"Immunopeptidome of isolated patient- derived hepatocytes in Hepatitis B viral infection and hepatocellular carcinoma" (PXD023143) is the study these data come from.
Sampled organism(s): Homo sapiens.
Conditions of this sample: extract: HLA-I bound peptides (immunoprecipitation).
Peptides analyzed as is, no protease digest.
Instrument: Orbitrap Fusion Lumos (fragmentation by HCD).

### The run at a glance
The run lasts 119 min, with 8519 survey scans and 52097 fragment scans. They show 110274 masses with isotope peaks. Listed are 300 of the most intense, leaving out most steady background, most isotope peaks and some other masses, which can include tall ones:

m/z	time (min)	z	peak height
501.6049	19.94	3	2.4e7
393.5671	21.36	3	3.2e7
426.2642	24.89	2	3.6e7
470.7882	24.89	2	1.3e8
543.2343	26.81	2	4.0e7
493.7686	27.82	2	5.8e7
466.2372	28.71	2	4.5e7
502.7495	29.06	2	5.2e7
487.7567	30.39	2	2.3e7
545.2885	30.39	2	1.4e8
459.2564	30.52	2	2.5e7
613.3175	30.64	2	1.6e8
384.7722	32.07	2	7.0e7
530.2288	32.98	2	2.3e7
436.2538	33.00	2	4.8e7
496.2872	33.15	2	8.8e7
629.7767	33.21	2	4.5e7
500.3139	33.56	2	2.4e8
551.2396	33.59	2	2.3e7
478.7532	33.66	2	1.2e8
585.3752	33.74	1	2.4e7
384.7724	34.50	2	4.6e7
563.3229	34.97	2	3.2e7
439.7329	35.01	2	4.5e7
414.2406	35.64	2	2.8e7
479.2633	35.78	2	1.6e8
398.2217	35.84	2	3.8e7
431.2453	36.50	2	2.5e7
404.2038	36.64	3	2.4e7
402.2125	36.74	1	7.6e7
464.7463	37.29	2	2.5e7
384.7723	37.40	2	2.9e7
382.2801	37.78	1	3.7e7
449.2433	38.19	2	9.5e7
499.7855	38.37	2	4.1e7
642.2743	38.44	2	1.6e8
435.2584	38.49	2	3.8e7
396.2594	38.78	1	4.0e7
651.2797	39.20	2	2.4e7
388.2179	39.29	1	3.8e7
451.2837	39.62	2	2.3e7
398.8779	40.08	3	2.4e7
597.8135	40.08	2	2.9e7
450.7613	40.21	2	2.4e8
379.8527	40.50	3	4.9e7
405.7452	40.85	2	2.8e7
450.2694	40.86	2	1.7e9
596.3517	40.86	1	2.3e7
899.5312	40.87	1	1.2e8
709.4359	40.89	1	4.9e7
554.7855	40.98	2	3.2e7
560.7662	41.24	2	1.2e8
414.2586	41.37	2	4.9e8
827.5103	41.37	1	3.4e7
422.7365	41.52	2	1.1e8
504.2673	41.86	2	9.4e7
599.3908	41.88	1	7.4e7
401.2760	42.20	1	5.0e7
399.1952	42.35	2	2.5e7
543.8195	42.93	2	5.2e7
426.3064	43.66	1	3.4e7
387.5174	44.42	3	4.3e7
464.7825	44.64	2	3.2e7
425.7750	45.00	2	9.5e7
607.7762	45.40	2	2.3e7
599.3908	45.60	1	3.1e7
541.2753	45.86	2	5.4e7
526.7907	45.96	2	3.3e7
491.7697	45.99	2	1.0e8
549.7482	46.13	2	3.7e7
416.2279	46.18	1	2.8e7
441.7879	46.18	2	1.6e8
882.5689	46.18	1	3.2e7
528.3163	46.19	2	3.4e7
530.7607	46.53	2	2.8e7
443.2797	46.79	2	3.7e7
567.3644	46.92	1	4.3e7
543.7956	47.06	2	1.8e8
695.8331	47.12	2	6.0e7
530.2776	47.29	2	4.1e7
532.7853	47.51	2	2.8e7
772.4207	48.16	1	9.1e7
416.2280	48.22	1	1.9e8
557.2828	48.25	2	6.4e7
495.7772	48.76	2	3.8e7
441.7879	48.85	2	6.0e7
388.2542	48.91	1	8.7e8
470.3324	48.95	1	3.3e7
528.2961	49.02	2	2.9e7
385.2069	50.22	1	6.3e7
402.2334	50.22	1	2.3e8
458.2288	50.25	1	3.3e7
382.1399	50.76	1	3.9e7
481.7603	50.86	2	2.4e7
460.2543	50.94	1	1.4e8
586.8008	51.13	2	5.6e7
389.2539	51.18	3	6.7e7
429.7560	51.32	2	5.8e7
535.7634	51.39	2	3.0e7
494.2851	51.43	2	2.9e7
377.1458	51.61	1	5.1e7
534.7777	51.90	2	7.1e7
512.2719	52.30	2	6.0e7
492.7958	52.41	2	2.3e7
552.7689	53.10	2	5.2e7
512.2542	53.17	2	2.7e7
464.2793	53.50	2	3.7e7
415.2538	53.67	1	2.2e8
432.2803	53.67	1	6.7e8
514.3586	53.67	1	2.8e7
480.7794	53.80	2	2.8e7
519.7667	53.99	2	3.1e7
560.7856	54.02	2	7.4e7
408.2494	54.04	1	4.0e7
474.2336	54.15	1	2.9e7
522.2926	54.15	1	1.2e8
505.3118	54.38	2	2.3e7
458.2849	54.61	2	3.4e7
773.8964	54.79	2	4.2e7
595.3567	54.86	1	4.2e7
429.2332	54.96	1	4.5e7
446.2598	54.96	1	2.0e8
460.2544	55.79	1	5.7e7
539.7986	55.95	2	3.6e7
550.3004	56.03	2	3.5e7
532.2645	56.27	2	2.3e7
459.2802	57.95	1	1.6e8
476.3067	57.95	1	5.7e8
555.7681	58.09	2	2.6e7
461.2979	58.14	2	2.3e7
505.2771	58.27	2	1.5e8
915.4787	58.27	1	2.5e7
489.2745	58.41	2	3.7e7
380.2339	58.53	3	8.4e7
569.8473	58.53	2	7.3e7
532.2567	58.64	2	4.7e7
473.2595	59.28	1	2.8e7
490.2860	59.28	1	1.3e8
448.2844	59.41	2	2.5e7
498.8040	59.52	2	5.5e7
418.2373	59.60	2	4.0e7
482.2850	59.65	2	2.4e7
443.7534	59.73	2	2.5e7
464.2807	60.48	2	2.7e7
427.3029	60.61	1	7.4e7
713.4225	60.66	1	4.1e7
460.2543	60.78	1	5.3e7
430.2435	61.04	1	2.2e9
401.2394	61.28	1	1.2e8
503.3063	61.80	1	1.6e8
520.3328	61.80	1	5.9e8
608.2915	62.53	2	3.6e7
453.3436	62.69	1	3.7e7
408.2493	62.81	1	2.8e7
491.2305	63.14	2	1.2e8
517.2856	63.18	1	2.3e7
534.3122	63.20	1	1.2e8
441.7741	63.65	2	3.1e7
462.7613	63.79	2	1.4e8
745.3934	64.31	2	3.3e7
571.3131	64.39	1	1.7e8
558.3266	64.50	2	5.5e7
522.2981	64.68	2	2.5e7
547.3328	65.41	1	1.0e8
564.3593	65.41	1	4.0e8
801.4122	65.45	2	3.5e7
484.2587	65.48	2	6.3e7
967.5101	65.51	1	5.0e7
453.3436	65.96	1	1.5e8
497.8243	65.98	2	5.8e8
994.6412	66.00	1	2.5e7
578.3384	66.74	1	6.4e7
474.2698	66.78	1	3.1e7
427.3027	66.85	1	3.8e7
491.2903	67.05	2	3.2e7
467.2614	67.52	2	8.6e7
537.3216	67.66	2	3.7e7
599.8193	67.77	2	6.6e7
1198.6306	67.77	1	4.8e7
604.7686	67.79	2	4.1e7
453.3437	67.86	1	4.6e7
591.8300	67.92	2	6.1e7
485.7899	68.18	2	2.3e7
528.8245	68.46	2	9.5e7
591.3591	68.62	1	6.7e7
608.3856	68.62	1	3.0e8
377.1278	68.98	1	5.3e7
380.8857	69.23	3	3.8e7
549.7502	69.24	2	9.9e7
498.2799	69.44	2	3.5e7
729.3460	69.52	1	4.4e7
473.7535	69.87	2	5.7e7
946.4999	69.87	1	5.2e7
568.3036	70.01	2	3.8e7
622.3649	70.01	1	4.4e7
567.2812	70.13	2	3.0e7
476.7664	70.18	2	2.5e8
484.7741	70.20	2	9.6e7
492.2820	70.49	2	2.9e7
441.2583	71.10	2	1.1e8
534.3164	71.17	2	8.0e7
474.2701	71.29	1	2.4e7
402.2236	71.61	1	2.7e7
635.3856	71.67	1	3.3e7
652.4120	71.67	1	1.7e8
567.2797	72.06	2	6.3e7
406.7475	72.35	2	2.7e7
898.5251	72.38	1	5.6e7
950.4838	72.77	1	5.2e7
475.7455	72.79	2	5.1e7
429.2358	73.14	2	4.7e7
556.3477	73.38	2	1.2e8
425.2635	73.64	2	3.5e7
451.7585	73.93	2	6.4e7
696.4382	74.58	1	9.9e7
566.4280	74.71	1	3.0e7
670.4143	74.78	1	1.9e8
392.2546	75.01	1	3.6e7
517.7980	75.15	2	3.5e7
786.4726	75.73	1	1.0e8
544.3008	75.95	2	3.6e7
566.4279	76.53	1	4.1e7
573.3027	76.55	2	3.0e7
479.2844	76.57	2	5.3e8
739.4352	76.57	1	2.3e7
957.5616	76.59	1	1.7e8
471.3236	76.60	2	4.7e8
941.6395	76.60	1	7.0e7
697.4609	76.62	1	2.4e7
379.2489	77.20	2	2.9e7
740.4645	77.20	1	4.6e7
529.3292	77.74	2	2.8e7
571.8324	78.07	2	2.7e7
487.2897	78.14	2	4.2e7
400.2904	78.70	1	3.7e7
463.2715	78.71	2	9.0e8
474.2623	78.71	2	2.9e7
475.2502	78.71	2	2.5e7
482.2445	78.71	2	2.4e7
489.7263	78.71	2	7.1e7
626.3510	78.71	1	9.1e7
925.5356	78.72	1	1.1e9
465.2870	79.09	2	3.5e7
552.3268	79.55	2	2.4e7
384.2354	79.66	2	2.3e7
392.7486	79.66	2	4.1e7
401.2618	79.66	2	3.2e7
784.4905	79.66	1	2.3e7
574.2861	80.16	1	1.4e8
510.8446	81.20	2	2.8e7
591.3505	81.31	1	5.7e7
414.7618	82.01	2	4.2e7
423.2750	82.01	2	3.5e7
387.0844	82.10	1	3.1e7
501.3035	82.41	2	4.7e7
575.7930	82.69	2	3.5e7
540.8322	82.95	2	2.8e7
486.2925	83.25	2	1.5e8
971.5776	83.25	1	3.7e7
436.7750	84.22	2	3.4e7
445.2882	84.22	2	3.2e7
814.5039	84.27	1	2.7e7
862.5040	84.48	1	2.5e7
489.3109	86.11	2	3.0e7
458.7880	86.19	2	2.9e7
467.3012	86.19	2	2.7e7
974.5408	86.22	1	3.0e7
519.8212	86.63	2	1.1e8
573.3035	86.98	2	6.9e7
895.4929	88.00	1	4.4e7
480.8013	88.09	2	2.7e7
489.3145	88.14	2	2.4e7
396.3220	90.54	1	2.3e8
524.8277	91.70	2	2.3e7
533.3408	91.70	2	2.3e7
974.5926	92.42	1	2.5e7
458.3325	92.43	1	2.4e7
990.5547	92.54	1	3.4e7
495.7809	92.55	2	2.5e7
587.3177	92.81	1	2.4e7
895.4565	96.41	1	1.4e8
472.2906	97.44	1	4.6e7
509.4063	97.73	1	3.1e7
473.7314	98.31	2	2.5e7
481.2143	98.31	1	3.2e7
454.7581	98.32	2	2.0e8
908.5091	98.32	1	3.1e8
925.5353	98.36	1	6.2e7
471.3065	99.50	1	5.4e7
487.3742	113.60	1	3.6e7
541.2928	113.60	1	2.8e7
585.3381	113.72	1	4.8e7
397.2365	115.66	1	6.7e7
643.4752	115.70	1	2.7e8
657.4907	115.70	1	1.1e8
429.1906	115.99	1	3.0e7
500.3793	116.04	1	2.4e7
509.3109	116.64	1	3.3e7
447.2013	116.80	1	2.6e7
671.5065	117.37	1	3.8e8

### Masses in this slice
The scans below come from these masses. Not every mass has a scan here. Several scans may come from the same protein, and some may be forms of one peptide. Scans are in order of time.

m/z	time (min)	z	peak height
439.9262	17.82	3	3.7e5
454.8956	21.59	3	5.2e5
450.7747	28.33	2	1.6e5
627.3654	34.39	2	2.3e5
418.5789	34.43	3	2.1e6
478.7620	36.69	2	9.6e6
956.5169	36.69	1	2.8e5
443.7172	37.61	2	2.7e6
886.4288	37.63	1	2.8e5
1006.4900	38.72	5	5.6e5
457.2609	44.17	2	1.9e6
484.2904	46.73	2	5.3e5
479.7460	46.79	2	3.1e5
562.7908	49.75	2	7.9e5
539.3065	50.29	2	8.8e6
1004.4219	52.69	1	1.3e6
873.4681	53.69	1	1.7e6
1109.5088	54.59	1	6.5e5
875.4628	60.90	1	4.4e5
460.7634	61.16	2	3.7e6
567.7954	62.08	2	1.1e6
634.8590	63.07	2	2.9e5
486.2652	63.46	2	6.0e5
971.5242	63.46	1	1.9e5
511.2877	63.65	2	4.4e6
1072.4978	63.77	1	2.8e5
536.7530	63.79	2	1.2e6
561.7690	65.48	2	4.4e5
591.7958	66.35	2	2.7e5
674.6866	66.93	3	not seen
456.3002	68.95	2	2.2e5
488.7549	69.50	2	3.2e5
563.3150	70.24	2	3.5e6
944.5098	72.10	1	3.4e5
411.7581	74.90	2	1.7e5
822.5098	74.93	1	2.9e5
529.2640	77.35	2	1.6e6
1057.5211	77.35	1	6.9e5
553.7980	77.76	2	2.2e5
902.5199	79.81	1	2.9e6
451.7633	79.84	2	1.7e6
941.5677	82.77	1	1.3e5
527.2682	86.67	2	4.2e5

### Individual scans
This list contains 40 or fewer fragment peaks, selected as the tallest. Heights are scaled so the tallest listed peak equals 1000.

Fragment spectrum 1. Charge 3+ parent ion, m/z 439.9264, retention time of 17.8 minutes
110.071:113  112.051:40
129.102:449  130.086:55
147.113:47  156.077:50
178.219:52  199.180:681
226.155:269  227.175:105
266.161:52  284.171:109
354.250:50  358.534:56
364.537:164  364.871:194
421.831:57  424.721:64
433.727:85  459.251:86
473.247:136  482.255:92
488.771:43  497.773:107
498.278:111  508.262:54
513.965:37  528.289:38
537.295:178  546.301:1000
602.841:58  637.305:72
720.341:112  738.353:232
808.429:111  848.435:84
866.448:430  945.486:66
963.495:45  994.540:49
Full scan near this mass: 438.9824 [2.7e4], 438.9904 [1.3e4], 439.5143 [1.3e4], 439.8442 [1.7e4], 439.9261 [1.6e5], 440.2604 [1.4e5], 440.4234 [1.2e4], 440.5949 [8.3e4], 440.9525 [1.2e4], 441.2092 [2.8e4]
Proposed sequence: LLPKKTESHHK
Estimated probability: 99%
Peak assignments: 546.301 is y9²⁺, 199.180 is a2, 129.102 is y1-H2O, 866.448 is y7, 226.155 is internal-PK, 738.353 is y6, 364.871 is y9³⁺ iso1, 537.295 is y9-H2O²⁺, 364.537 is y9³⁺, 110.071 is imm. H, 720.341 is y6-H2O, 498.278 is y8²⁺ iso1, 284.171 is y2, 497.773 is y8²⁺, 227.175 is b2, 433.727 is y7²⁺, 848.435 is y7-H2O, 637.305 is y5, 424.721 is y7-H2O²⁺, 602.841 is y10²⁺, 130.086 is y1-NH3, 508.262 is y4, 266.161 is y2-H2O, 354.250 is internal-PKK, 994.540 is y8, 147.113 is y1, 488.771 is y8-H2O²⁺

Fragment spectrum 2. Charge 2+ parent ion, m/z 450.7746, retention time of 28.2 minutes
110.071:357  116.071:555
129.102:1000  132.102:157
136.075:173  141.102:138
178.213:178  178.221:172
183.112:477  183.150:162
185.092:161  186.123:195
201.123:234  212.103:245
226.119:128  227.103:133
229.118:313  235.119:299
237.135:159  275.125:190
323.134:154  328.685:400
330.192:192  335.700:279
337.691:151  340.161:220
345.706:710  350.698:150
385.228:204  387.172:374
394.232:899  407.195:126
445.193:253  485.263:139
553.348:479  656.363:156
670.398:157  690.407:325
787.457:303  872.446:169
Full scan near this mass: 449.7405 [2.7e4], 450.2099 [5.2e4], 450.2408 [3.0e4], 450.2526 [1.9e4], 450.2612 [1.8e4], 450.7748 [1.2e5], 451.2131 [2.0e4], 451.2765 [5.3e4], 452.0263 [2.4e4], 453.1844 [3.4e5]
Proposed sequence: LPHHVGKI
Estimated probability: 98%
Peak assignments: 394.232 is y7²⁺, 345.706 is y6²⁺, 553.348 is y5, 110.071 is imm. H, 690.407 is y6, 787.457 is y7, 385.228 is b7²⁺, 330.192 is b3-H2O, 183.150 is a2, 132.102 is y1, 656.363 is internal-PHHVGK, 485.263 is b4

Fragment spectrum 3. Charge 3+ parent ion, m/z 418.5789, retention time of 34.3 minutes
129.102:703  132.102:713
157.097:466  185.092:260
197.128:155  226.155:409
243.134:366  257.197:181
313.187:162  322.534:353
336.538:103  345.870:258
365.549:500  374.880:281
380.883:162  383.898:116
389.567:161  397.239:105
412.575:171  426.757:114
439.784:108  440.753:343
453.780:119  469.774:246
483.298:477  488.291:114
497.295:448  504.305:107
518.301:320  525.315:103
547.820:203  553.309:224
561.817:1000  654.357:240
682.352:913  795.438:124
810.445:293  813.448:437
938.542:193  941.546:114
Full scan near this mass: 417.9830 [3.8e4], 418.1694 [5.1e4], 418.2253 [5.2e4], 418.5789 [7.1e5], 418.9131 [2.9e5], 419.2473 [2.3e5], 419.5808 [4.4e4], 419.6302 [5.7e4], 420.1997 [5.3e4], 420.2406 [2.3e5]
Proposed sequence: SPKKPGREIEL
Estimated probability: 99%
Peak assignments: 561.817 is b10²⁺, 682.352 is internal-PGREIE, 132.102 is y1, 157.097 is b3²⁺, 497.295 is b9²⁺, 813.448 is y7, 226.155 is internal-PK, 243.134 is y2-H2O, 440.753 is b8²⁺, 185.092 is b2, 553.309 is b10-NH3²⁺, 257.197 is internal-KK, 412.575 is precursor-H2O³⁺, 313.187 is b3, 389.567 is y10³⁺, 795.438 is y7-H2O, 488.291 is b9-H2O²⁺, 941.546 is y8

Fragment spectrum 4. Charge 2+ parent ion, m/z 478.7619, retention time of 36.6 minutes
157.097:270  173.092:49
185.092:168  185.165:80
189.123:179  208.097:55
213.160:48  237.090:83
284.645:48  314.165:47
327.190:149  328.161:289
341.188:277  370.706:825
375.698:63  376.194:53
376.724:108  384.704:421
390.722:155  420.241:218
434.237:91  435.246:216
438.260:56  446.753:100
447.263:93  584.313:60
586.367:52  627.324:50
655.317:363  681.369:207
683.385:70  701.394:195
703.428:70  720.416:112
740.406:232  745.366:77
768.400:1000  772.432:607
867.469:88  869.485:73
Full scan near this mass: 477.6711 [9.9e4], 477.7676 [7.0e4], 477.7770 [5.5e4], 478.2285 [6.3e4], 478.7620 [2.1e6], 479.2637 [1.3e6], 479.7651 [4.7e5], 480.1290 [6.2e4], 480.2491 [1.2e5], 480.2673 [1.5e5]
Proposed sequence: SPADRQLVA
Estimated probability: 99%
Peak assignments: 768.400 is b7, 772.432 is y7, 384.704 is b7²⁺, 655.317 is b6, 328.161 is b6²⁺, 157.097 is a2, 740.406 is a7, 435.246 is y8²⁺, 681.369 is internal-PADRQL, 701.394 is y6, 189.123 is y2, 185.092 is b2, 434.237 is b8²⁺, 867.469 is b8, 185.165 is internal-LV-CO, 869.485 is y8, 683.385 is y6-H2O, 375.698 is b7-H2O²⁺, 376.194 is b7-NH3²⁺, 586.367 is y5, 627.324 is a6, 213.160 is internal-LV

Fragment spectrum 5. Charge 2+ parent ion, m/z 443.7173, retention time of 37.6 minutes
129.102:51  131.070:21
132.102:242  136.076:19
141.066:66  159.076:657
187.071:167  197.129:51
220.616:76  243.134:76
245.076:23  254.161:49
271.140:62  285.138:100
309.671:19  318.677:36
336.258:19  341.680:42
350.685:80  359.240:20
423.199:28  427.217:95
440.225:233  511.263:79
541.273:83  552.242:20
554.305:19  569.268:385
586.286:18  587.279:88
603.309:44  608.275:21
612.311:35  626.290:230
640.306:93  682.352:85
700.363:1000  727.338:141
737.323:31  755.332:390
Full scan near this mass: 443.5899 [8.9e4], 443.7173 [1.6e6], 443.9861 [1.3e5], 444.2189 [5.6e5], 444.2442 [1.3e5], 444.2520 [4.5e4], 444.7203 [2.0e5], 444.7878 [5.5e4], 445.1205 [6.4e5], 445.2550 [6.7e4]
Proposed sequence: DAPRADEI
Estimated probability: 95%
Peak assignments: 700.363 is y6, 159.076 is a2, 755.332 is b7, 569.268 is internal-PRADE, 132.102 is y1, 440.225 is b4, 626.290 is b6, 187.071 is b2, 727.338 is a7, 682.352 is y6-H2O, 350.685 is y6²⁺, 511.263 is b5, 220.616 is b4²⁺, 243.134 is y2-H2O, 254.161 is internal-PR, 603.309 is y5, 341.680 is y6-H2O²⁺, 737.323 is b7-H2O, 423.199 is b4-NH3, 245.076 is internal-DE, 608.275 is b6-H2O, 586.286 is y5-NH3

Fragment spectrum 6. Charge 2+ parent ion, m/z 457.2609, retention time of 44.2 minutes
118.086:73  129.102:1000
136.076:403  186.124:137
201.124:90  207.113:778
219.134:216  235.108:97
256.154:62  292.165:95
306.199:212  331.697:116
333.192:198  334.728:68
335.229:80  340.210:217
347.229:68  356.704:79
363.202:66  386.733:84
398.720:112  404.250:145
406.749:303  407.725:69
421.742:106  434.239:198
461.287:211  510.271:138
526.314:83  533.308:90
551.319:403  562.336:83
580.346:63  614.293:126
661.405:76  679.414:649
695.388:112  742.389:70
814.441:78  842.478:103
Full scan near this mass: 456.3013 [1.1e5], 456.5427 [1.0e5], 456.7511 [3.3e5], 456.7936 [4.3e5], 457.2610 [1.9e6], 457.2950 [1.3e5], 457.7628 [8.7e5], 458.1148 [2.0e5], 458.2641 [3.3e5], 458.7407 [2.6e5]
Proposed sequence: AYKFGKTV
Estimated probability: 99%
Peak assignments: 207.113 is a2, 679.414 is y6, 136.076 is imm. Y, 551.319 is y5, 340.210 is y6²⁺, 219.134 is y2, 461.287 is internal-KFGK, 333.192 is internal-KFG, 434.239 is internal-FGKT, 404.250 is y4, 510.271 is b4, 186.124 is internal-GK, 331.697 is y6-NH3²⁺, 398.720 is b7²⁺, 695.388 is b6, 421.742 is y7²⁺, 842.478 is y7, 235.108 is b2, 292.165 is internal-YK, 533.308 is y5-H2O, 201.124 is y2-H2O, 661.405 is y6-H2O, 118.086 is y1, 347.229 is y3, 363.202 is b3

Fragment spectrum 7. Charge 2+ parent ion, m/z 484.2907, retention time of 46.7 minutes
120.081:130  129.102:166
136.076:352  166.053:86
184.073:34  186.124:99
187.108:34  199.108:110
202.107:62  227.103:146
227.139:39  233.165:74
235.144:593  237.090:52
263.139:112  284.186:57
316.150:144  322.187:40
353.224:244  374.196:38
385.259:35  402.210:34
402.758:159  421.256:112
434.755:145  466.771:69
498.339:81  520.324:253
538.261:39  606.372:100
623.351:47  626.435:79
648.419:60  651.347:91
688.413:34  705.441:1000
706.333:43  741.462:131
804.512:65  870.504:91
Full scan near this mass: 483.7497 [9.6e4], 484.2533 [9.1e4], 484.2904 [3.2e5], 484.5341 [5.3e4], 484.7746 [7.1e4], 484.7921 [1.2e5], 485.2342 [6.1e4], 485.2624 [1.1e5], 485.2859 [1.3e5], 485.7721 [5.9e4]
Proposed sequence: YVGKVFRV
Estimated probability: 99%
Peak assignments: 705.441 is y6, 235.144 is a2, 136.076 is imm. Y, 520.324 is y4, 353.224 is y6²⁺, 402.758 is y7²⁺, 120.081 is imm. F, 421.256 is y3, 263.139 is b2, 186.124 is internal-GK, 804.512 is y7, 648.419 is y5, 688.413 is y6-NH3

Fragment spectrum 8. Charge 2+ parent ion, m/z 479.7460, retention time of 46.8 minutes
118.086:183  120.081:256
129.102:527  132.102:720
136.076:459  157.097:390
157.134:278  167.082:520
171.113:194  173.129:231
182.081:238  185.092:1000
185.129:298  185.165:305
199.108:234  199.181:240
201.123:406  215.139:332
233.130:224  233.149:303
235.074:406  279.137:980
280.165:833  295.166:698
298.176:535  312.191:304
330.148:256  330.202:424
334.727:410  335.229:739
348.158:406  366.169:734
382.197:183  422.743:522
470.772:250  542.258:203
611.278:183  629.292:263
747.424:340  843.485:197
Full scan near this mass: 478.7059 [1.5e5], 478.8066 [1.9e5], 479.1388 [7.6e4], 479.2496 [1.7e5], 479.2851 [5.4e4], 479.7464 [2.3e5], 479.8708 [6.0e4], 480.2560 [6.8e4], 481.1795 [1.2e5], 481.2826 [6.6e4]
Proposed sequence: IAQNDSPTL
Estimated probability: 99%
Peak assignments: 132.102 is y1, 330.202 is y3, 215.139 is y2-H2O, 312.191 is y3-H2O, 233.149 is y2, 185.129 is b2, 157.134 is a2, 629.292 is b6, 542.258 is b5, 611.278 is b6-H2O

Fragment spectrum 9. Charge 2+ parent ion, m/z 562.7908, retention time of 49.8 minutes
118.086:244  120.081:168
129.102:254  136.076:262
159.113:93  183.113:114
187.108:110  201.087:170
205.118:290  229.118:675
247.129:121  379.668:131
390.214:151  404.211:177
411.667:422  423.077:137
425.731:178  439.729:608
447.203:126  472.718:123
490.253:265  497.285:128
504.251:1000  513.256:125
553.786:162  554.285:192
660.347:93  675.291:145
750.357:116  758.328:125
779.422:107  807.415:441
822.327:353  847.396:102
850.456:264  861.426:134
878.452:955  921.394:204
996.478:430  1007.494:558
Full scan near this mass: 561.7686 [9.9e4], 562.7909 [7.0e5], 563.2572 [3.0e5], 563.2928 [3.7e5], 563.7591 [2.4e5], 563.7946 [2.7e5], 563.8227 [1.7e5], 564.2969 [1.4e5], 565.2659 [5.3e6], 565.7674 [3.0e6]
Proposed sequence: KPRDYFAEV
Estimated probability: 99%
Peak assignments: 504.251 is b8²⁺, 878.452 is b7, 229.118 is y2-H2O, 439.729 is b7²⁺, 1007.494 is b8, 807.415 is b6, 996.478 is y8, 850.456 is a7, 136.076 is imm. Y, 118.086 is y1, 554.285 is precursor-H2O²⁺ iso1, 404.211 is b6²⁺, 201.087 is internal-AE, 120.081 is imm. F, 553.786 is precursor-H2O²⁺, 861.426 is b7-NH3, 497.285 is b4, 247.129 is y2, 750.357 is internal-PRDYFA, 779.422 is a6, 660.347 is b5

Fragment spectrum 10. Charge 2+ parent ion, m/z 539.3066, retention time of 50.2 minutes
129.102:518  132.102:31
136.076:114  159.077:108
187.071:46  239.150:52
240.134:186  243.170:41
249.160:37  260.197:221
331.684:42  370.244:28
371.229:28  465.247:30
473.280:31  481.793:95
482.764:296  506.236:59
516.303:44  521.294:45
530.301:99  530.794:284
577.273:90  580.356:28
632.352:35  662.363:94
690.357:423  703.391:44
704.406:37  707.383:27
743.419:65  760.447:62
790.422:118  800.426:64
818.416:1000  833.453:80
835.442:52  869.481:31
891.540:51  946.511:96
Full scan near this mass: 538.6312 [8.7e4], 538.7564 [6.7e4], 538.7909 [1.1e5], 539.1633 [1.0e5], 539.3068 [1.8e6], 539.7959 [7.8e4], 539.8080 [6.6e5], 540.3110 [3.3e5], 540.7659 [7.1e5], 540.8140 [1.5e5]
Proposed sequence: DAYRALQKL
Estimated probability: 99%
Peak assignments: 818.416 is b7, 690.357 is b6, 530.794 is precursor-NH3²⁺, 260.197 is y2, 790.422 is a7, 136.076 is imm. Y, 159.077 is a2, 530.301 is precursor-H2O²⁺, 946.511 is b8, 481.793 is y8²⁺, 662.363 is a6, 577.273 is b5, 506.236 is b4, 891.540 is y7, 187.071 is b2, 243.170 is y2-NH3, 132.102 is y1, 473.280 is y8-NH3²⁺, 465.247 is b8-NH3²⁺, 371.229 is y3-NH3, 370.244 is y3-H2O

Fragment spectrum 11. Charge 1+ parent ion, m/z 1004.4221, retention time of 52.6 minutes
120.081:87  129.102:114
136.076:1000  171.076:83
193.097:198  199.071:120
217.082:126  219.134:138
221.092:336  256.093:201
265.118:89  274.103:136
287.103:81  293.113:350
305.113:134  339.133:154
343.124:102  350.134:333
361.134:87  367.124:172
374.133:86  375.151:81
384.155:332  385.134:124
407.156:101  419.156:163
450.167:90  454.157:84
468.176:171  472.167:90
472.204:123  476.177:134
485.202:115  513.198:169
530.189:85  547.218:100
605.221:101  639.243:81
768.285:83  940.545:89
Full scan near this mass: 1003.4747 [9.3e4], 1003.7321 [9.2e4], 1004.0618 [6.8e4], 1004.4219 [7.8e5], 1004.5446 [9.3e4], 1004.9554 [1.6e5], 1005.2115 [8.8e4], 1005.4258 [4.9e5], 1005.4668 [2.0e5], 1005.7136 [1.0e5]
Proposed sequence: YGYEGSESI
Estimated probability: 99%
Peak assignments: 136.076 is imm. Y, 221.092 is b2, 350.134 is internal-GYE, 384.155 is b3, 256.093 is internal-EGS-H2O, 193.097 is a2, 513.198 is b4, 219.134 is y2, 274.103 is internal-EGS, 485.202 is a4, 407.156 is internal-GYEG, 361.134 is internal-GSES, 768.285 is b7-H2O, 639.243 is b6-H2O

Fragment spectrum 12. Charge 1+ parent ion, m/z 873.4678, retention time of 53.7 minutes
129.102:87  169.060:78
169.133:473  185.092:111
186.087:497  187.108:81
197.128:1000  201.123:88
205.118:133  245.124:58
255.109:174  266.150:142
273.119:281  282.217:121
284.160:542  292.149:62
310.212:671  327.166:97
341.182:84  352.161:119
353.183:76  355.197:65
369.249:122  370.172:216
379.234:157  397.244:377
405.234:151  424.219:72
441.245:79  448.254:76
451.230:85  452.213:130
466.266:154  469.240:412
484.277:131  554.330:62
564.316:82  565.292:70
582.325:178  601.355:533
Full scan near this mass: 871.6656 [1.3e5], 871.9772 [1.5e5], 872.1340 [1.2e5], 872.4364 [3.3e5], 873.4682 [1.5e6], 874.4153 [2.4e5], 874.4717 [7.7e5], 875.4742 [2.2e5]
Proposed sequence: NASPVISSV
Estimated probability: 99%
Peak assignments: 310.212 is internal-PVI, 284.160 is internal-SPV, 601.355 is y6, 186.087 is b2, 469.240 is b5, 397.244 is internal-SPVI, 273.119 is b3, 370.172 is b4, 582.325 is b6, 405.234 is y4, 266.150 is internal-SPV-H2O, 205.118 is y2, 484.277 is internal-PVISS, 452.213 is b5-NH3, 352.161 is b4-H2O, 451.230 is b5-H2O, 564.316 is b6-H2O, 187.108 is y2-H2O, 441.245 is a5, 565.292 is b6-NH3, 355.197 is internal-ASPV, 292.149 is y3, 554.330 is a6, 245.124 is a3

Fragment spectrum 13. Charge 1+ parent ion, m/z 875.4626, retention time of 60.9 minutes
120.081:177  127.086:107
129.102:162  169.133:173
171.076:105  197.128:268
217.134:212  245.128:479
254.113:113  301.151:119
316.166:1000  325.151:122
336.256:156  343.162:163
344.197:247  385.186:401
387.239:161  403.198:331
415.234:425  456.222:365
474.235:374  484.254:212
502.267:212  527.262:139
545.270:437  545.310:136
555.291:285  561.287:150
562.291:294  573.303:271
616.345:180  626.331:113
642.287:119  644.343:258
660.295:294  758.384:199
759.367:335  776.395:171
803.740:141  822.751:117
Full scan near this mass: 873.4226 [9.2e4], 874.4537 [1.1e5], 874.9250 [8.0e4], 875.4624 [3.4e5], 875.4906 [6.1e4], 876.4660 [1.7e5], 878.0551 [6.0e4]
Proposed sequence: VPFASAANV
Estimated probability: 99%
Peak assignments: 316.166 is internal-PFA, 545.270 is internal-PFASAA, 415.234 is b4, 474.235 is internal-PFASA, 759.367 is y8-NH3, 403.198 is internal-PFAS, 555.291 is b6-H2O, 573.303 is b6, 197.128 is b2, 644.343 is b7, 344.197 is b3, 484.254 is b5-H2O, 502.267 is b5, 758.384 is b8, 616.345 is a7, 120.081 is imm. F, 169.133 is a2, 776.395 is y8, 387.239 is a4, 545.310 is a6, 301.151 is internal-ASAA, 626.331 is b7-H2O

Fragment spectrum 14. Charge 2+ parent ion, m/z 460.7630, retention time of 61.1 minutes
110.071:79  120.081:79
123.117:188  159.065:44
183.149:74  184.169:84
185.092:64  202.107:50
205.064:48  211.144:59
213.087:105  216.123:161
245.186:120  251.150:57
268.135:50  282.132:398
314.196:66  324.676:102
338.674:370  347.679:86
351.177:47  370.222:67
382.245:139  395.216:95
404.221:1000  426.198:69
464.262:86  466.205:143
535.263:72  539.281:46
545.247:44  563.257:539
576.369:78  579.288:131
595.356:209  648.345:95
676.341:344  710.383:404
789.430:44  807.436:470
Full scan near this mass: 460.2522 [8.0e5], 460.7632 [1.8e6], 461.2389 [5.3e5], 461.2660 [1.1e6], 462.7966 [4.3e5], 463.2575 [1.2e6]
Proposed sequence: IPDGGVHII
Estimated probability: 99%
Peak assignments: 404.221 is y8²⁺, 563.257 is internal-PDGGVH, 807.436 is y8, 710.383 is y7, 338.674 is b7²⁺, 676.341 is b7, 595.356 is y6, 382.245 is y3, 245.186 is y2, 213.087 is internal-PD, 648.345 is a7, 395.216 is b8²⁺, 110.071 is imm. H, 183.149 is a2, 426.198 is internal-PDGGV, 185.092 is internal-PD-CO, 211.144 is b2, 251.150 is internal-HI, 351.177 is internal-GGVH, 539.281 is b6, 789.430 is b8

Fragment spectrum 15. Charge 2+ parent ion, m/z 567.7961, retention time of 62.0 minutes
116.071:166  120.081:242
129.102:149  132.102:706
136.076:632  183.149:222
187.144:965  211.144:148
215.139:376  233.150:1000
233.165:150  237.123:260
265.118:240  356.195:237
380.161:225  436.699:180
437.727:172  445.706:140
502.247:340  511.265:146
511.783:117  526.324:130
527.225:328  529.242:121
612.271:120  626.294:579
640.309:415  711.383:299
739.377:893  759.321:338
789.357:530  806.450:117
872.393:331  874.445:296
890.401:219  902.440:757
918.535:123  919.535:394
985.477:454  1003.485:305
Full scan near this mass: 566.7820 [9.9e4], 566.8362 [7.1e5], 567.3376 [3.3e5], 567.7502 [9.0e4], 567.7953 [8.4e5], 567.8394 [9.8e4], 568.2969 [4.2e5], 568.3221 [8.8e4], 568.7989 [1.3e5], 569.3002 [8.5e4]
Proposed sequence: LPYHEVYTI
Estimated probability: 99%
Peak assignments: 233.150 is y2, 739.377 is b6, 902.440 is b7, 132.102 is y1, 136.076 is imm. Y, 626.294 is internal-PYHEV, 789.357 is internal-PYHEVY, 985.477 is b8-H2O, 640.309 is b5, 215.139 is y2-H2O, 502.247 is b8²⁺, 527.225 is internal-PYHE, 1003.485 is b8, 711.383 is a6, 874.445 is a7, 237.123 is internal-YT-CO, 265.118 is internal-YT, 356.195 is b3-H2O, 183.149 is a2, 211.144 is b2, 511.265 is b4, 529.242 is internal-YHEV

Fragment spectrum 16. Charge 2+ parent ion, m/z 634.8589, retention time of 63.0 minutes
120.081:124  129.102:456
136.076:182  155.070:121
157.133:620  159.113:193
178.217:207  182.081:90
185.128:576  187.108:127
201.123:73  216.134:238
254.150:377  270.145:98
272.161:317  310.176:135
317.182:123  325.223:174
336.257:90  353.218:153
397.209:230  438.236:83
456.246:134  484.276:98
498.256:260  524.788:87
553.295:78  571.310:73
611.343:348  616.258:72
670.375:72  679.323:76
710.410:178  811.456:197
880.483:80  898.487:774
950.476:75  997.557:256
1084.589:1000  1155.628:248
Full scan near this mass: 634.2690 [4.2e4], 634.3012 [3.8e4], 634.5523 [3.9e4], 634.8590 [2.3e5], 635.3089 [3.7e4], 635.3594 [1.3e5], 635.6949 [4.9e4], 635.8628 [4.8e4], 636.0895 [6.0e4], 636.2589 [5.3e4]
Proposed sequence: LASVSTVLTSKY
Estimated probability: 99%
Peak assignments: 1084.589 is y10, 898.487 is y8, 157.133 is a2, 185.128 is b2, 254.150 is b3-H2O, 611.343 is y5, 272.161 is b3, 498.256 is y4, 997.557 is y9, 1155.628 is y11, 216.134 is internal-SK, 397.209 is y3, 811.456 is y7, 159.113 is internal-SV-CO, 136.076 is imm. Y, 710.410 is y6, 353.218 is b4-H2O, 310.176 is y2, 187.108 is internal-SV, 317.182 is internal-TSK, 182.081 is y1, 880.483 is y8-H2O, 201.123 is internal-TV

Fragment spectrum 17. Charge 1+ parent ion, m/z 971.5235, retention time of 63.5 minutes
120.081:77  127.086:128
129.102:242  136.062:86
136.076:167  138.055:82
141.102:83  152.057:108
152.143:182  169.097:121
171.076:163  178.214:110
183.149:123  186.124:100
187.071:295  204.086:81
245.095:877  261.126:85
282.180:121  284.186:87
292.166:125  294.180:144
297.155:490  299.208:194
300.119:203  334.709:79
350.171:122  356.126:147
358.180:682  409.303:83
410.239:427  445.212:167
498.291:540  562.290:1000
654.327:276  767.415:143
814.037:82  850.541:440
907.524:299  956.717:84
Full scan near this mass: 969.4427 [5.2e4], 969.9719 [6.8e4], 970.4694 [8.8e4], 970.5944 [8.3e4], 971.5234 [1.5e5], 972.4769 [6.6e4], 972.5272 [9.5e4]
Proposed sequence: LPAQPM[Oxidation]ISV
Estimated probability: 99%
Peak assignments: 562.290 is y5, 358.180 is internal-PM[Oxidation]I, 498.291 is y5-CH4SO, 297.155 is internal-PAQ, 410.239 is b4, 907.524 is precursor-CH4SO, 654.327 is b6, 445.212 is internal-PM[Oxidation]IS, 767.415 is b7, 183.149 is a2, 282.180 is b3

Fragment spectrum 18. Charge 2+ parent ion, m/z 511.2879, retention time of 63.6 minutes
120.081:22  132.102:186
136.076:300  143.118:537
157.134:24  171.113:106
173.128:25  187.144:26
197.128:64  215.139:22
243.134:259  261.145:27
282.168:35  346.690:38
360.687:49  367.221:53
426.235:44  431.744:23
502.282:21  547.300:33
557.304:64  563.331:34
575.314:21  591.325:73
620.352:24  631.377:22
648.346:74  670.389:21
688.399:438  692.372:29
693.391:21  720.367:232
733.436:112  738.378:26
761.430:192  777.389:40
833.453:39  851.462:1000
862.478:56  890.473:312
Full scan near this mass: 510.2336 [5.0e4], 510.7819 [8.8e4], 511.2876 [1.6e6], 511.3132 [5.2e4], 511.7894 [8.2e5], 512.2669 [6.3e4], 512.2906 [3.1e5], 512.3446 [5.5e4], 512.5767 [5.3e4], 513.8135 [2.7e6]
Proposed sequence: GLYGRTIEL
Estimated probability: 99%
Peak assignments: 851.462 is y7, 143.118 is a2, 688.399 is y6, 890.473 is b8, 136.076 is imm. Y, 243.134 is y2-H2O, 761.430 is b7, 132.102 is y1, 733.436 is a7, 171.113 is b2, 648.346 is b6, 197.128 is internal-TI-H2O, 862.478 is a8, 426.235 is y7²⁺, 833.453 is y7-H2O, 547.300 is b5, 261.145 is y2, 187.144 is internal-TI-CO, 620.352 is a6, 215.139 is internal-TI, 631.377 is y5, 670.389 is y6-H2O, 502.282 is precursor-H2O²⁺

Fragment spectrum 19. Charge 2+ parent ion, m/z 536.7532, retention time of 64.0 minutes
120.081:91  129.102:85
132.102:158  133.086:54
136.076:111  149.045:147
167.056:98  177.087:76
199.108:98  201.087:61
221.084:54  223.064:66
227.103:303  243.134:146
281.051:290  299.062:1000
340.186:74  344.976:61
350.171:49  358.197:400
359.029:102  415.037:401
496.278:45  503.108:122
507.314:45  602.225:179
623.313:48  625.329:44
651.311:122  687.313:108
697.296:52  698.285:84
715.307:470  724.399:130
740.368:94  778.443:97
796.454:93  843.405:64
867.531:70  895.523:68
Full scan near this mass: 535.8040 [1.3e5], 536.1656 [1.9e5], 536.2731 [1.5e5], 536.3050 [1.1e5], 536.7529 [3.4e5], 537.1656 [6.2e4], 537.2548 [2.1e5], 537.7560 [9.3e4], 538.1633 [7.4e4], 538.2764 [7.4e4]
Proposed sequence: M[Oxidation]PNENIPEL
Estimated probability: 90%
Peak assignments: 715.307 is b6, 358.197 is y3, 602.225 is b5, 132.102 is y1, 243.134 is y2-H2O, 651.311 is b6-CH4SO, 687.313 is a6, 698.285 is b6-NH3, 340.186 is y3-H2O, 697.296 is b6-H2O

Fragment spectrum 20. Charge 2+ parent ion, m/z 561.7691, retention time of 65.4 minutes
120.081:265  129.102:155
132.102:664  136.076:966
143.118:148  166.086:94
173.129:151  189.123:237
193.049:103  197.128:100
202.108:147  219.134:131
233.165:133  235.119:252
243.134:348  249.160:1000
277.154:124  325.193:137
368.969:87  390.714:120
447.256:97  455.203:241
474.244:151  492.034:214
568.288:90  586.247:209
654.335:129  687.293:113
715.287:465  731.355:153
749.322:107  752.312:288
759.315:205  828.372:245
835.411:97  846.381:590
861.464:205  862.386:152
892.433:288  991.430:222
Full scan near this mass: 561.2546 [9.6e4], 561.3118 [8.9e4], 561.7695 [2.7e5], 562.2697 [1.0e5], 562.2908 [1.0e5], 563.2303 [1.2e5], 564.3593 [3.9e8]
Proposed sequence: YIPHGYMEL
Estimated probability: 99%
Peak assignments: 249.160 is a2, 136.076 is imm. Y, 132.102 is y1, 846.381 is y7, 715.287 is internal-PHGYME, 243.134 is y2-H2O, 235.119 is internal-PH, 828.372 is y7-H2O, 455.203 is internal-PHGY, 991.430 is b8, 586.247 is internal-PHGYM, 731.355 is b6, 862.386 is b7, 277.154 is b2, 749.322 is y6, 568.288 is b5

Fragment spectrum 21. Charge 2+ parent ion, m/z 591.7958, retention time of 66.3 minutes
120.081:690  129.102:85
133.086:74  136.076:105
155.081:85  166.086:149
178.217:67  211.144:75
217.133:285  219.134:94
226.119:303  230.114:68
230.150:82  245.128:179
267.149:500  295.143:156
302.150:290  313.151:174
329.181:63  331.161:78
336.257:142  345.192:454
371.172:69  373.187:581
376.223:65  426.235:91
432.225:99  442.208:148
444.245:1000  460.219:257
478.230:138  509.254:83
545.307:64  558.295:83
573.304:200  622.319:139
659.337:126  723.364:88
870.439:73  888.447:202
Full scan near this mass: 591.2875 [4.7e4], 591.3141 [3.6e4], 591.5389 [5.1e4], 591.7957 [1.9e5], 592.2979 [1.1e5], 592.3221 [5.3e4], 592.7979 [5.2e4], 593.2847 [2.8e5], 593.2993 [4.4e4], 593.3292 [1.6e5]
Proposed sequence: FFTQTKYTF
Estimated probability: 99%
Peak assignments: 120.081 is imm. F, 267.149 is a2, 888.447 is y7, 313.151 is internal-TQT-H2O, 295.143 is b2, 166.086 is y1, 478.230 is internal-FTQT, 659.337 is y5, 136.076 is imm. Y, 509.254 is b8²⁺, 558.295 is y4, 331.161 is internal-TQT, 870.439 is y7-H2O

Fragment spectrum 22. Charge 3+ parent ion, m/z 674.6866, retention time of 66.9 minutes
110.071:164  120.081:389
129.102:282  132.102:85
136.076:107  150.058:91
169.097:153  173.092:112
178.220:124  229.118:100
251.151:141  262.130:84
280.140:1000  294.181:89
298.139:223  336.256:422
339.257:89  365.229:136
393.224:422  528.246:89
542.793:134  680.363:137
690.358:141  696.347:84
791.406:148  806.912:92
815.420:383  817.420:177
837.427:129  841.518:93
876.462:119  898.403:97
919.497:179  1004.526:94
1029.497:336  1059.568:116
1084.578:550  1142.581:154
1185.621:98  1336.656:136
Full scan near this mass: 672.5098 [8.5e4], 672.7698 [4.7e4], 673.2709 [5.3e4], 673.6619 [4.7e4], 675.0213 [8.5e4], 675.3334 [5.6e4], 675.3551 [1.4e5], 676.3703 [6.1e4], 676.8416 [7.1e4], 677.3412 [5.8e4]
Proposed sequence: AAHLPAEFTPAVHASLDKF
Estimated probability: 90%
Peak assignments: 280.140 is b3, 1084.578 is y10, 393.224 is b4, 120.081 is imm. F, 815.420 is y15²⁺, 298.139 is internal-PAE, 817.420 is y7, 110.071 is imm. H, 169.097 is internal-PA, 251.151 is internal-HL, 690.358 is b7, 680.363 is y6, 365.229 is a4, 542.793 is y10²⁺, 837.427 is b8, 229.118 is internal-LD, 1185.621 is y11, 806.912 is y15-NH3²⁺, 294.181 is y2, 262.130 is b3-H2O

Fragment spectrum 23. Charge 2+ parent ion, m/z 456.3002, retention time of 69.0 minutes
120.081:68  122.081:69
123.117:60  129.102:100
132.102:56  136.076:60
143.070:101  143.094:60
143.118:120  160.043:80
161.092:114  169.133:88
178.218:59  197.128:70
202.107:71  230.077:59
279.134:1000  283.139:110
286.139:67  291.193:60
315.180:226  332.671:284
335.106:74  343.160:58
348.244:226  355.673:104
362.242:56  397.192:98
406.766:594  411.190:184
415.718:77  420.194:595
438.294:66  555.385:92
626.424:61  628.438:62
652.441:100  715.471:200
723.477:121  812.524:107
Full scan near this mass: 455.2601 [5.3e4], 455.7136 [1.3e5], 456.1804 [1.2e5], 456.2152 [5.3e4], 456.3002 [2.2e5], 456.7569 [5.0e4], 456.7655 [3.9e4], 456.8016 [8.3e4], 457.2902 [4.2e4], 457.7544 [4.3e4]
Proposed sequence: VPSLKLLAA
Estimated probability: 99%
Peak assignments: 406.766 is y8²⁺, 715.471 is y7, 161.092 is y2, 812.524 is y8, 652.441 is internal-PSLKLL, 169.133 is a2, 197.128 is b2, 628.438 is y6

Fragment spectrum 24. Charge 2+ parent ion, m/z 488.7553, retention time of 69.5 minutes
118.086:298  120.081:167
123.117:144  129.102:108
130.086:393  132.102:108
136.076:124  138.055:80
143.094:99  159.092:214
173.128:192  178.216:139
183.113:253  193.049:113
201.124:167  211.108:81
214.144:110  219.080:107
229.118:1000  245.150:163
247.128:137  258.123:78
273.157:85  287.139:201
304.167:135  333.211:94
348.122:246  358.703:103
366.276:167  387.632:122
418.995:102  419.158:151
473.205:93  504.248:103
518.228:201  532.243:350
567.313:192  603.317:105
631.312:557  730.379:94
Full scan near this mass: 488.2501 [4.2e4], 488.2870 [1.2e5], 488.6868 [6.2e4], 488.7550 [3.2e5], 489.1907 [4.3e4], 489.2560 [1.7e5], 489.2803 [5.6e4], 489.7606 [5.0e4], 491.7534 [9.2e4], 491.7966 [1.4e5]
Proposed sequence: AM[Oxidation]EALVVEV
Estimated probability: 99%
Peak assignments: 229.118 is y2-H2O, 631.312 is b6, 532.243 is b5, 118.086 is y1, 348.122 is b3, 567.313 is b6-CH4SO, 419.158 is b4, 247.128 is y2, 219.080 is b2, 603.317 is a6, 504.248 is a5, 730.379 is b7

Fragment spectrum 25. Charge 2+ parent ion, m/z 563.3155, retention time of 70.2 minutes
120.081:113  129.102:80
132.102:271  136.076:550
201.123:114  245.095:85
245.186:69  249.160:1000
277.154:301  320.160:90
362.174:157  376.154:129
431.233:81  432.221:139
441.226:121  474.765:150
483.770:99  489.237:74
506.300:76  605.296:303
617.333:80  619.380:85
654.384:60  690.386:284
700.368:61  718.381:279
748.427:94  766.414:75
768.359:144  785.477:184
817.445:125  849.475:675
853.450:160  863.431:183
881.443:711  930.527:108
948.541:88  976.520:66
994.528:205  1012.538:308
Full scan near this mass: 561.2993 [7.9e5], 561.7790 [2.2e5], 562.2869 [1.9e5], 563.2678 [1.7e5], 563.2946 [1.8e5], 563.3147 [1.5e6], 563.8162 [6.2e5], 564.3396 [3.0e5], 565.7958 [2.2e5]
Proposed sequence: IYTKIM[Oxidation]DLI
Estimated probability: 99%
Peak assignments: 249.160 is a2, 881.443 is b7, 849.475 is y7, 136.076 is imm. Y, 1012.538 is y8, 277.154 is b2, 132.102 is y1, 994.528 is b8, 785.477 is y7-CH4SO, 863.431 is b7-H2O, 853.450 is a7, 432.221 is b7-H2O²⁺, 376.154 is internal-IM[Oxidation]D, 817.445 is b7-CH4SO, 441.226 is b7²⁺, 930.527 is b8-CH4SO, 748.427 is y6, 948.541 is y8-CH4SO, 619.380 is b5, 506.300 is b4, 766.414 is b6, 489.237 is y4-H2O, 245.186 is y2, 976.520 is b8-H2O

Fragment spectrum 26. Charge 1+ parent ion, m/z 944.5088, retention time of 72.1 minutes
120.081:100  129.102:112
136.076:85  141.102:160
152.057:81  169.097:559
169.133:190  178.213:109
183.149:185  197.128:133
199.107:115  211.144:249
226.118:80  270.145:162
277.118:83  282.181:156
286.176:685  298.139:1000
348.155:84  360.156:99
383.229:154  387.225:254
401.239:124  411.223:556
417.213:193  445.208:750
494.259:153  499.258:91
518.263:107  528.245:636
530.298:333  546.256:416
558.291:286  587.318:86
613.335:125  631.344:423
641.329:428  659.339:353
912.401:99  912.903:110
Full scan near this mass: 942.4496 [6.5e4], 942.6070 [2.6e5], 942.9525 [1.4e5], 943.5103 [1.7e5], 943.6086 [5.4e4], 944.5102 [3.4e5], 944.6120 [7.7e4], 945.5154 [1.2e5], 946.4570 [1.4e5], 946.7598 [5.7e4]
Proposed sequence: LPAEFTPAV
Estimated probability: 99%
Peak assignments: 298.139 is internal-PAE, 445.208 is internal-PAEF, 286.176 is y3, 411.223 is b4, 641.329 is b6-H2O, 631.344 is a6, 546.256 is internal-PAEFT, 659.339 is b6, 530.298 is a5, 558.291 is b5, 387.225 is y4, 211.144 is b2, 417.213 is internal-FTPA, 183.149 is a2, 270.145 is internal-TPA, 282.181 is b3, 383.229 is a4, 120.081 is imm. F, 348.155 is internal-AEF

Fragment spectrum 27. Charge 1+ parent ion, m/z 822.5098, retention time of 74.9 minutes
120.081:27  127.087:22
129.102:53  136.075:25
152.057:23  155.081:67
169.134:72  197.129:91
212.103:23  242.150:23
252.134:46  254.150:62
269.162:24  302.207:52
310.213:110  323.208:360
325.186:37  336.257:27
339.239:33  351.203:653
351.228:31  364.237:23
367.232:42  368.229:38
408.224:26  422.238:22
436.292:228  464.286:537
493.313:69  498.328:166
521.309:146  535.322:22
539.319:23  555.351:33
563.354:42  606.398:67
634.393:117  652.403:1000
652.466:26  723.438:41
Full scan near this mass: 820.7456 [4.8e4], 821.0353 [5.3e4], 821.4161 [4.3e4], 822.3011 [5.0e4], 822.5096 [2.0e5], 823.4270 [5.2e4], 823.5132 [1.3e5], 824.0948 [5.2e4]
Proposed sequence: VAPGPVIGL
Estimated probability: 99%
Peak assignments: 652.403 is y7, 351.203 is internal-PGPV, 464.286 is internal-PGPVI, 498.328 is y5, 521.309 is b6, 634.393 is b7, 310.213 is internal-PVI, 493.313 is a6, 606.398 is a7, 254.150 is internal-GPV, 302.207 is y3, 252.134 is internal-PGP, 367.232 is internal-GPVI, 723.438 is y8, 325.186 is b4, 555.351 is y6, 422.238 is b5

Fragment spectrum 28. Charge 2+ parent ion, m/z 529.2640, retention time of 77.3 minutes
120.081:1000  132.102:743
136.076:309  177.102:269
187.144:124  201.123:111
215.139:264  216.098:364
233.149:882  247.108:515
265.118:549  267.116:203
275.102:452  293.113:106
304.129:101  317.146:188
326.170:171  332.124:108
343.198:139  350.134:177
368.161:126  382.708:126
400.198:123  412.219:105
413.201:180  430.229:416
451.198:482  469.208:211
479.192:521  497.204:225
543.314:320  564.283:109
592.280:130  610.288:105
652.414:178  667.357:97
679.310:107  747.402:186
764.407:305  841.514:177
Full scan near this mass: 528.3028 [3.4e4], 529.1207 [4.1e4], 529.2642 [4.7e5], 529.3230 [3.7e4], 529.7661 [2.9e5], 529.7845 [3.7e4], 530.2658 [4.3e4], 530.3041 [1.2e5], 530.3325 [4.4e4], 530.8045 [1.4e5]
Proposed sequence: EYGFISQTL
Estimated probability: 99%
Peak assignments: 120.081 is imm. F, 233.149 is y2, 132.102 is y1, 265.118 is a2, 479.192 is b4-H2O, 275.102 is b2-H2O, 430.229 is y4-H2O, 216.098 is internal-SQ, 543.314 is y5-H2O, 136.076 is imm. Y, 215.139 is y2-H2O, 497.204 is b4, 469.208 is a4, 317.146 is internal-SQT, 747.402 is y7-H2O, 350.134 is b3, 343.198 is y3-H2O, 592.280 is b5-H2O, 368.161 is internal-YGF, 201.123 is internal-IS, 332.124 is b3-H2O, 679.310 is b6-H2O, 293.113 is b2, 610.288 is b5

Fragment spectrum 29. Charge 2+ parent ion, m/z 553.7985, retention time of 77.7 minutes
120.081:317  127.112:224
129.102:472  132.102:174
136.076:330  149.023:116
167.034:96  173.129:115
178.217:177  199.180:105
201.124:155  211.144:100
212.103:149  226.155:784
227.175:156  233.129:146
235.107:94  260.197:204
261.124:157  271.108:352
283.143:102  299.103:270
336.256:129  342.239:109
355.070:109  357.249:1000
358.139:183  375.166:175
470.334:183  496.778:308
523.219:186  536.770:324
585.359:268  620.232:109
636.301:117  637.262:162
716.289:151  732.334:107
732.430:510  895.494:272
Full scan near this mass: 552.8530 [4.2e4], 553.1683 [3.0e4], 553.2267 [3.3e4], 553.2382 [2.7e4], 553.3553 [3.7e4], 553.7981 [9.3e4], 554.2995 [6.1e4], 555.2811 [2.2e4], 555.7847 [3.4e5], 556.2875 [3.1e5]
Proposed sequence: NPYFDIPKI
Estimated probability: 99%
Peak assignments: 357.249 is y3, 226.155 is internal-PK, 732.430 is y6, 136.076 is imm. Y, 120.081 is imm. F, 496.778 is y8²⁺, 895.494 is y7, 585.359 is y5, 260.197 is y2, 523.219 is internal-PYFD, 470.334 is y4, 358.139 is b3-NH3, 375.166 is b3, 132.102 is y1, 637.262 is b5, 261.124 is internal-PY, 212.103 is b2, 233.129 is internal-PY-CO, 636.301 is internal-PYFDI, 620.232 is b5-NH3, 732.334 is b6-H2O, 211.144 is internal-IP

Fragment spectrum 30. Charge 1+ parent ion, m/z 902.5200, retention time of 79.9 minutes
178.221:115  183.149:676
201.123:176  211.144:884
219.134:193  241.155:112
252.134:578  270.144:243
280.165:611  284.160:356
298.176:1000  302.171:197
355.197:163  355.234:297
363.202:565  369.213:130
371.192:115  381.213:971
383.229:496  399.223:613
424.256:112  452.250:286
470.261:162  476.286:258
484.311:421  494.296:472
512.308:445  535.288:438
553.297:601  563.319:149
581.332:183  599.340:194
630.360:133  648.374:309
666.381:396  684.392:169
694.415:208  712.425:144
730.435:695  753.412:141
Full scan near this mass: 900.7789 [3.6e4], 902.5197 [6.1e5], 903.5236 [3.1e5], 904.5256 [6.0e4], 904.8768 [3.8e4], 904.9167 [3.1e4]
Proposed sequence: ATPLSTLSL
Estimated probability: 99%
Peak assignments: 298.176 is internal-PLS, 730.435 is y7, 399.223 is internal-TPLS, 280.165 is internal-PLS-H2O, 553.297 is b6-H2O, 383.229 is b4, 512.308 is internal-PLSTL, 666.381 is b7-H2O, 284.160 is internal-LST-H2O, 355.234 is a4, 452.250 is b5-H2O, 270.144 is b3, 302.171 is internal-LST, 599.340 is internal-PLSTLS, 219.134 is y2, 201.123 is y2-H2O, 684.392 is b7, 470.261 is b5, 712.425 is y7-H2O, 753.412 is b8-H2O

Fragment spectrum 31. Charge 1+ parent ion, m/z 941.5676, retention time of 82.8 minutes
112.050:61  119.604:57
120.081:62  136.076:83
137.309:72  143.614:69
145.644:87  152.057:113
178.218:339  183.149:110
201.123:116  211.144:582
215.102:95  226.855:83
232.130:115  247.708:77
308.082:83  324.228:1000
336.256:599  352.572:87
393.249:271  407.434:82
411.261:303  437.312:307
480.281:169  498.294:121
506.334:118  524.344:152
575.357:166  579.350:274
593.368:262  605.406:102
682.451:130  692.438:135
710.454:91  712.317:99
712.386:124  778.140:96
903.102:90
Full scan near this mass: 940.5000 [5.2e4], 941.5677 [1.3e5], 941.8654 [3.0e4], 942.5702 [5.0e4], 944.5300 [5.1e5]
Proposed sequence: IPLLSSVNV
Estimated probability: 99%
Peak assignments: 324.228 is b3, 211.144 is b2, 437.312 is b4, 411.261 is internal-PLLS, 593.368 is b6-H2O, 524.344 is b5, 692.438 is b7-H2O, 498.294 is internal-PLLSS, 506.334 is b5-H2O, 201.123 is internal-LS, 232.130 is y2, 183.149 is a2

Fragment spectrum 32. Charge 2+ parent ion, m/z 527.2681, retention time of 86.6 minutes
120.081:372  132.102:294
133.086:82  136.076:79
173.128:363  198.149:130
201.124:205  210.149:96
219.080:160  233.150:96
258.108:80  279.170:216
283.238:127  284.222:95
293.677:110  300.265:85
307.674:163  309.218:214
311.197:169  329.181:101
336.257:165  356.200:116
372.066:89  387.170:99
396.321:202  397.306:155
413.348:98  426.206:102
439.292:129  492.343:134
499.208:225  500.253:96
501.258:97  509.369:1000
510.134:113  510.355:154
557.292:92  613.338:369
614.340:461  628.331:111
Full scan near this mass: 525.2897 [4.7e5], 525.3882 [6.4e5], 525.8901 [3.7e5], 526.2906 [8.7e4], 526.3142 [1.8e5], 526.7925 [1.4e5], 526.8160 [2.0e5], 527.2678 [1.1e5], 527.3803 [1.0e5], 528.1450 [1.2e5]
Proposed sequence: SLQEVAM[Oxidation]FL
Estimated probability: 99%
Peak assignments: 120.081 is imm. F, 173.128 is a2, 132.102 is y1, 279.170 is y2, 201.124 is b2, 628.331 is b6, 426.206 is y3, 329.181 is b3, 557.292 is b5

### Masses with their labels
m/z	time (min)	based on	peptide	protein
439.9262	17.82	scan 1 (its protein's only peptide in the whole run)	LLPKKTESHHK	H2AC18 (or a close relative) (rests on one peptide)
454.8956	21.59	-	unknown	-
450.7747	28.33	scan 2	LPHHVGKI	CDH5
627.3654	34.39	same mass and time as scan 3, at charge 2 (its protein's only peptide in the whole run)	SPKKPGREIEL	TBCE (rests on one peptide)
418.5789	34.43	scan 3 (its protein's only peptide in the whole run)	SPKKPGREIEL	TBCE (rests on one peptide)
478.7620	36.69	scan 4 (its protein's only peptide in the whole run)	SPADRQLVA	TSR3 (rests on one peptide)
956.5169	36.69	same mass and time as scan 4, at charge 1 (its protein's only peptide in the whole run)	SPADRQLVA	TSR3 (rests on one peptide)
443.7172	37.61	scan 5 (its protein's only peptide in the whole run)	DAPRADEI	ESF1 (rests on one peptide)
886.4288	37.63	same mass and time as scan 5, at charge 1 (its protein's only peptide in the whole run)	DAPRADEI	ESF1 (rests on one peptide)
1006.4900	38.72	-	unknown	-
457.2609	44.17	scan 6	AYKFGKTV	SARAF
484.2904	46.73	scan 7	YVGKVFRV	CDH5
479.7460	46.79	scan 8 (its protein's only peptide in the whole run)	IAQNDSPTL	TAOK3 (rests on one peptide)
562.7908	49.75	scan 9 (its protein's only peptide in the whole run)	KPRDYFAEV	TCF7L1 (rests on one peptide)
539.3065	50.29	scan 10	DAYRALQKL	SCAF4
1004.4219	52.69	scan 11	YGYEGSESI	CDH5
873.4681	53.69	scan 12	NASPVISSV	SPEN
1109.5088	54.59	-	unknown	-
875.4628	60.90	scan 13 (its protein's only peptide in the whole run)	VPFASAANV	CD93 (rests on one peptide)
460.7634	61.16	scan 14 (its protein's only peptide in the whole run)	IPDGGVHII	RBM12B (rests on one peptide)
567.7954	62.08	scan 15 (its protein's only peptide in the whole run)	LPYHEVYTI	MRC2 (rests on one peptide)
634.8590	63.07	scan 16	LASVSTVLTSKY	HBA1 (or a close relative)
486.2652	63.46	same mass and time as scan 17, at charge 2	LPAQPM[Oxidation]ISV	KMO
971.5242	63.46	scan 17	LPAQPM[Oxidation]ISV	KMO
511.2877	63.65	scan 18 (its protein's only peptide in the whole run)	GLYGRTIEL	ANGPTL8 (rests on one peptide)
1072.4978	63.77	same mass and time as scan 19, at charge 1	M[Oxidation]PNENIPEL	NRBP1
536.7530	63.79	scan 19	M[Oxidation]PNENIPEL	NRBP1
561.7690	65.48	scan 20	YIPHGYMEL	KMO
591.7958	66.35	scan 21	FFTQTKYTF	CDH5
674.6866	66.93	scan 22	AAHLPAEFTPAVHASLDKF	HBA1 (or a close relative)
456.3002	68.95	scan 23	VPSLKLLAA	NRBP1
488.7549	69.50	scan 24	AM[Oxidation]EALVVEV	DHX9
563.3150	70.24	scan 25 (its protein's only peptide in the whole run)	IYTKIM[Oxidation]DLI	DPY19L1 (rests on one peptide)
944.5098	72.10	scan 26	LPAEFTPAV	HBA1 (or a close relative)
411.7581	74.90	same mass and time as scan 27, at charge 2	VAPGPVIGL	SCAF4
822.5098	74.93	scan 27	VAPGPVIGL	SCAF4
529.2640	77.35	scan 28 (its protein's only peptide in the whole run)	EYGFISQTL	TMCC3 (rests on one peptide)
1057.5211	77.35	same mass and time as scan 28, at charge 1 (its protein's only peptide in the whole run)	EYGFISQTL	TMCC3 (rests on one peptide)
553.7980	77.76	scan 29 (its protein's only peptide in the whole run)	NPYFDIPKI	MYO6 (rests on one peptide)
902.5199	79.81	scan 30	ATPLSTLSL	KDM1A
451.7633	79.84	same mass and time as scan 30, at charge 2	ATPLSTLSL	KDM1A
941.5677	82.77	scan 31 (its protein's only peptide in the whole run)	IPLLSSVNV	ANKRD44 (rests on one peptide)
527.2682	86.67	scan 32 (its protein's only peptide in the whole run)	SLQEVAM[Oxidation]FL	CEP250 (rests on one peptide)

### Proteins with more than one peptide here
- Scans 2, 7, 11 and 21: 4 peptides of Cadherin-5 (CDH5, P33151). These scans cover residues 64-71, 88-95, 257-265 and 731-739 of its 784 residues.
- Scans 10 and 27: 2 peptides of SR-related and CTD-associated factor 4 (SCAF4, O95104). These scans cover residues 555-563 and 834-842 of its 1147 residues.
- Scans 16, 22 and 26: 3 peptides of Hemoglobin subunit alpha (HBA1, P69905). These scans cover residues 111-141 of its 142 residues.
- Scans 17 and 20: 2 peptides of Kynurenine 3-monooxygenase (KMO, O15229). These scans cover residues 189-197 and 280-288 of its 486 residues.
- Scans 19 and 23: 2 peptides of Nuclear receptor-binding protein (NRBP1, Q9UHY1). These scans cover residues 330-338 and 481-489 of its 535 residues.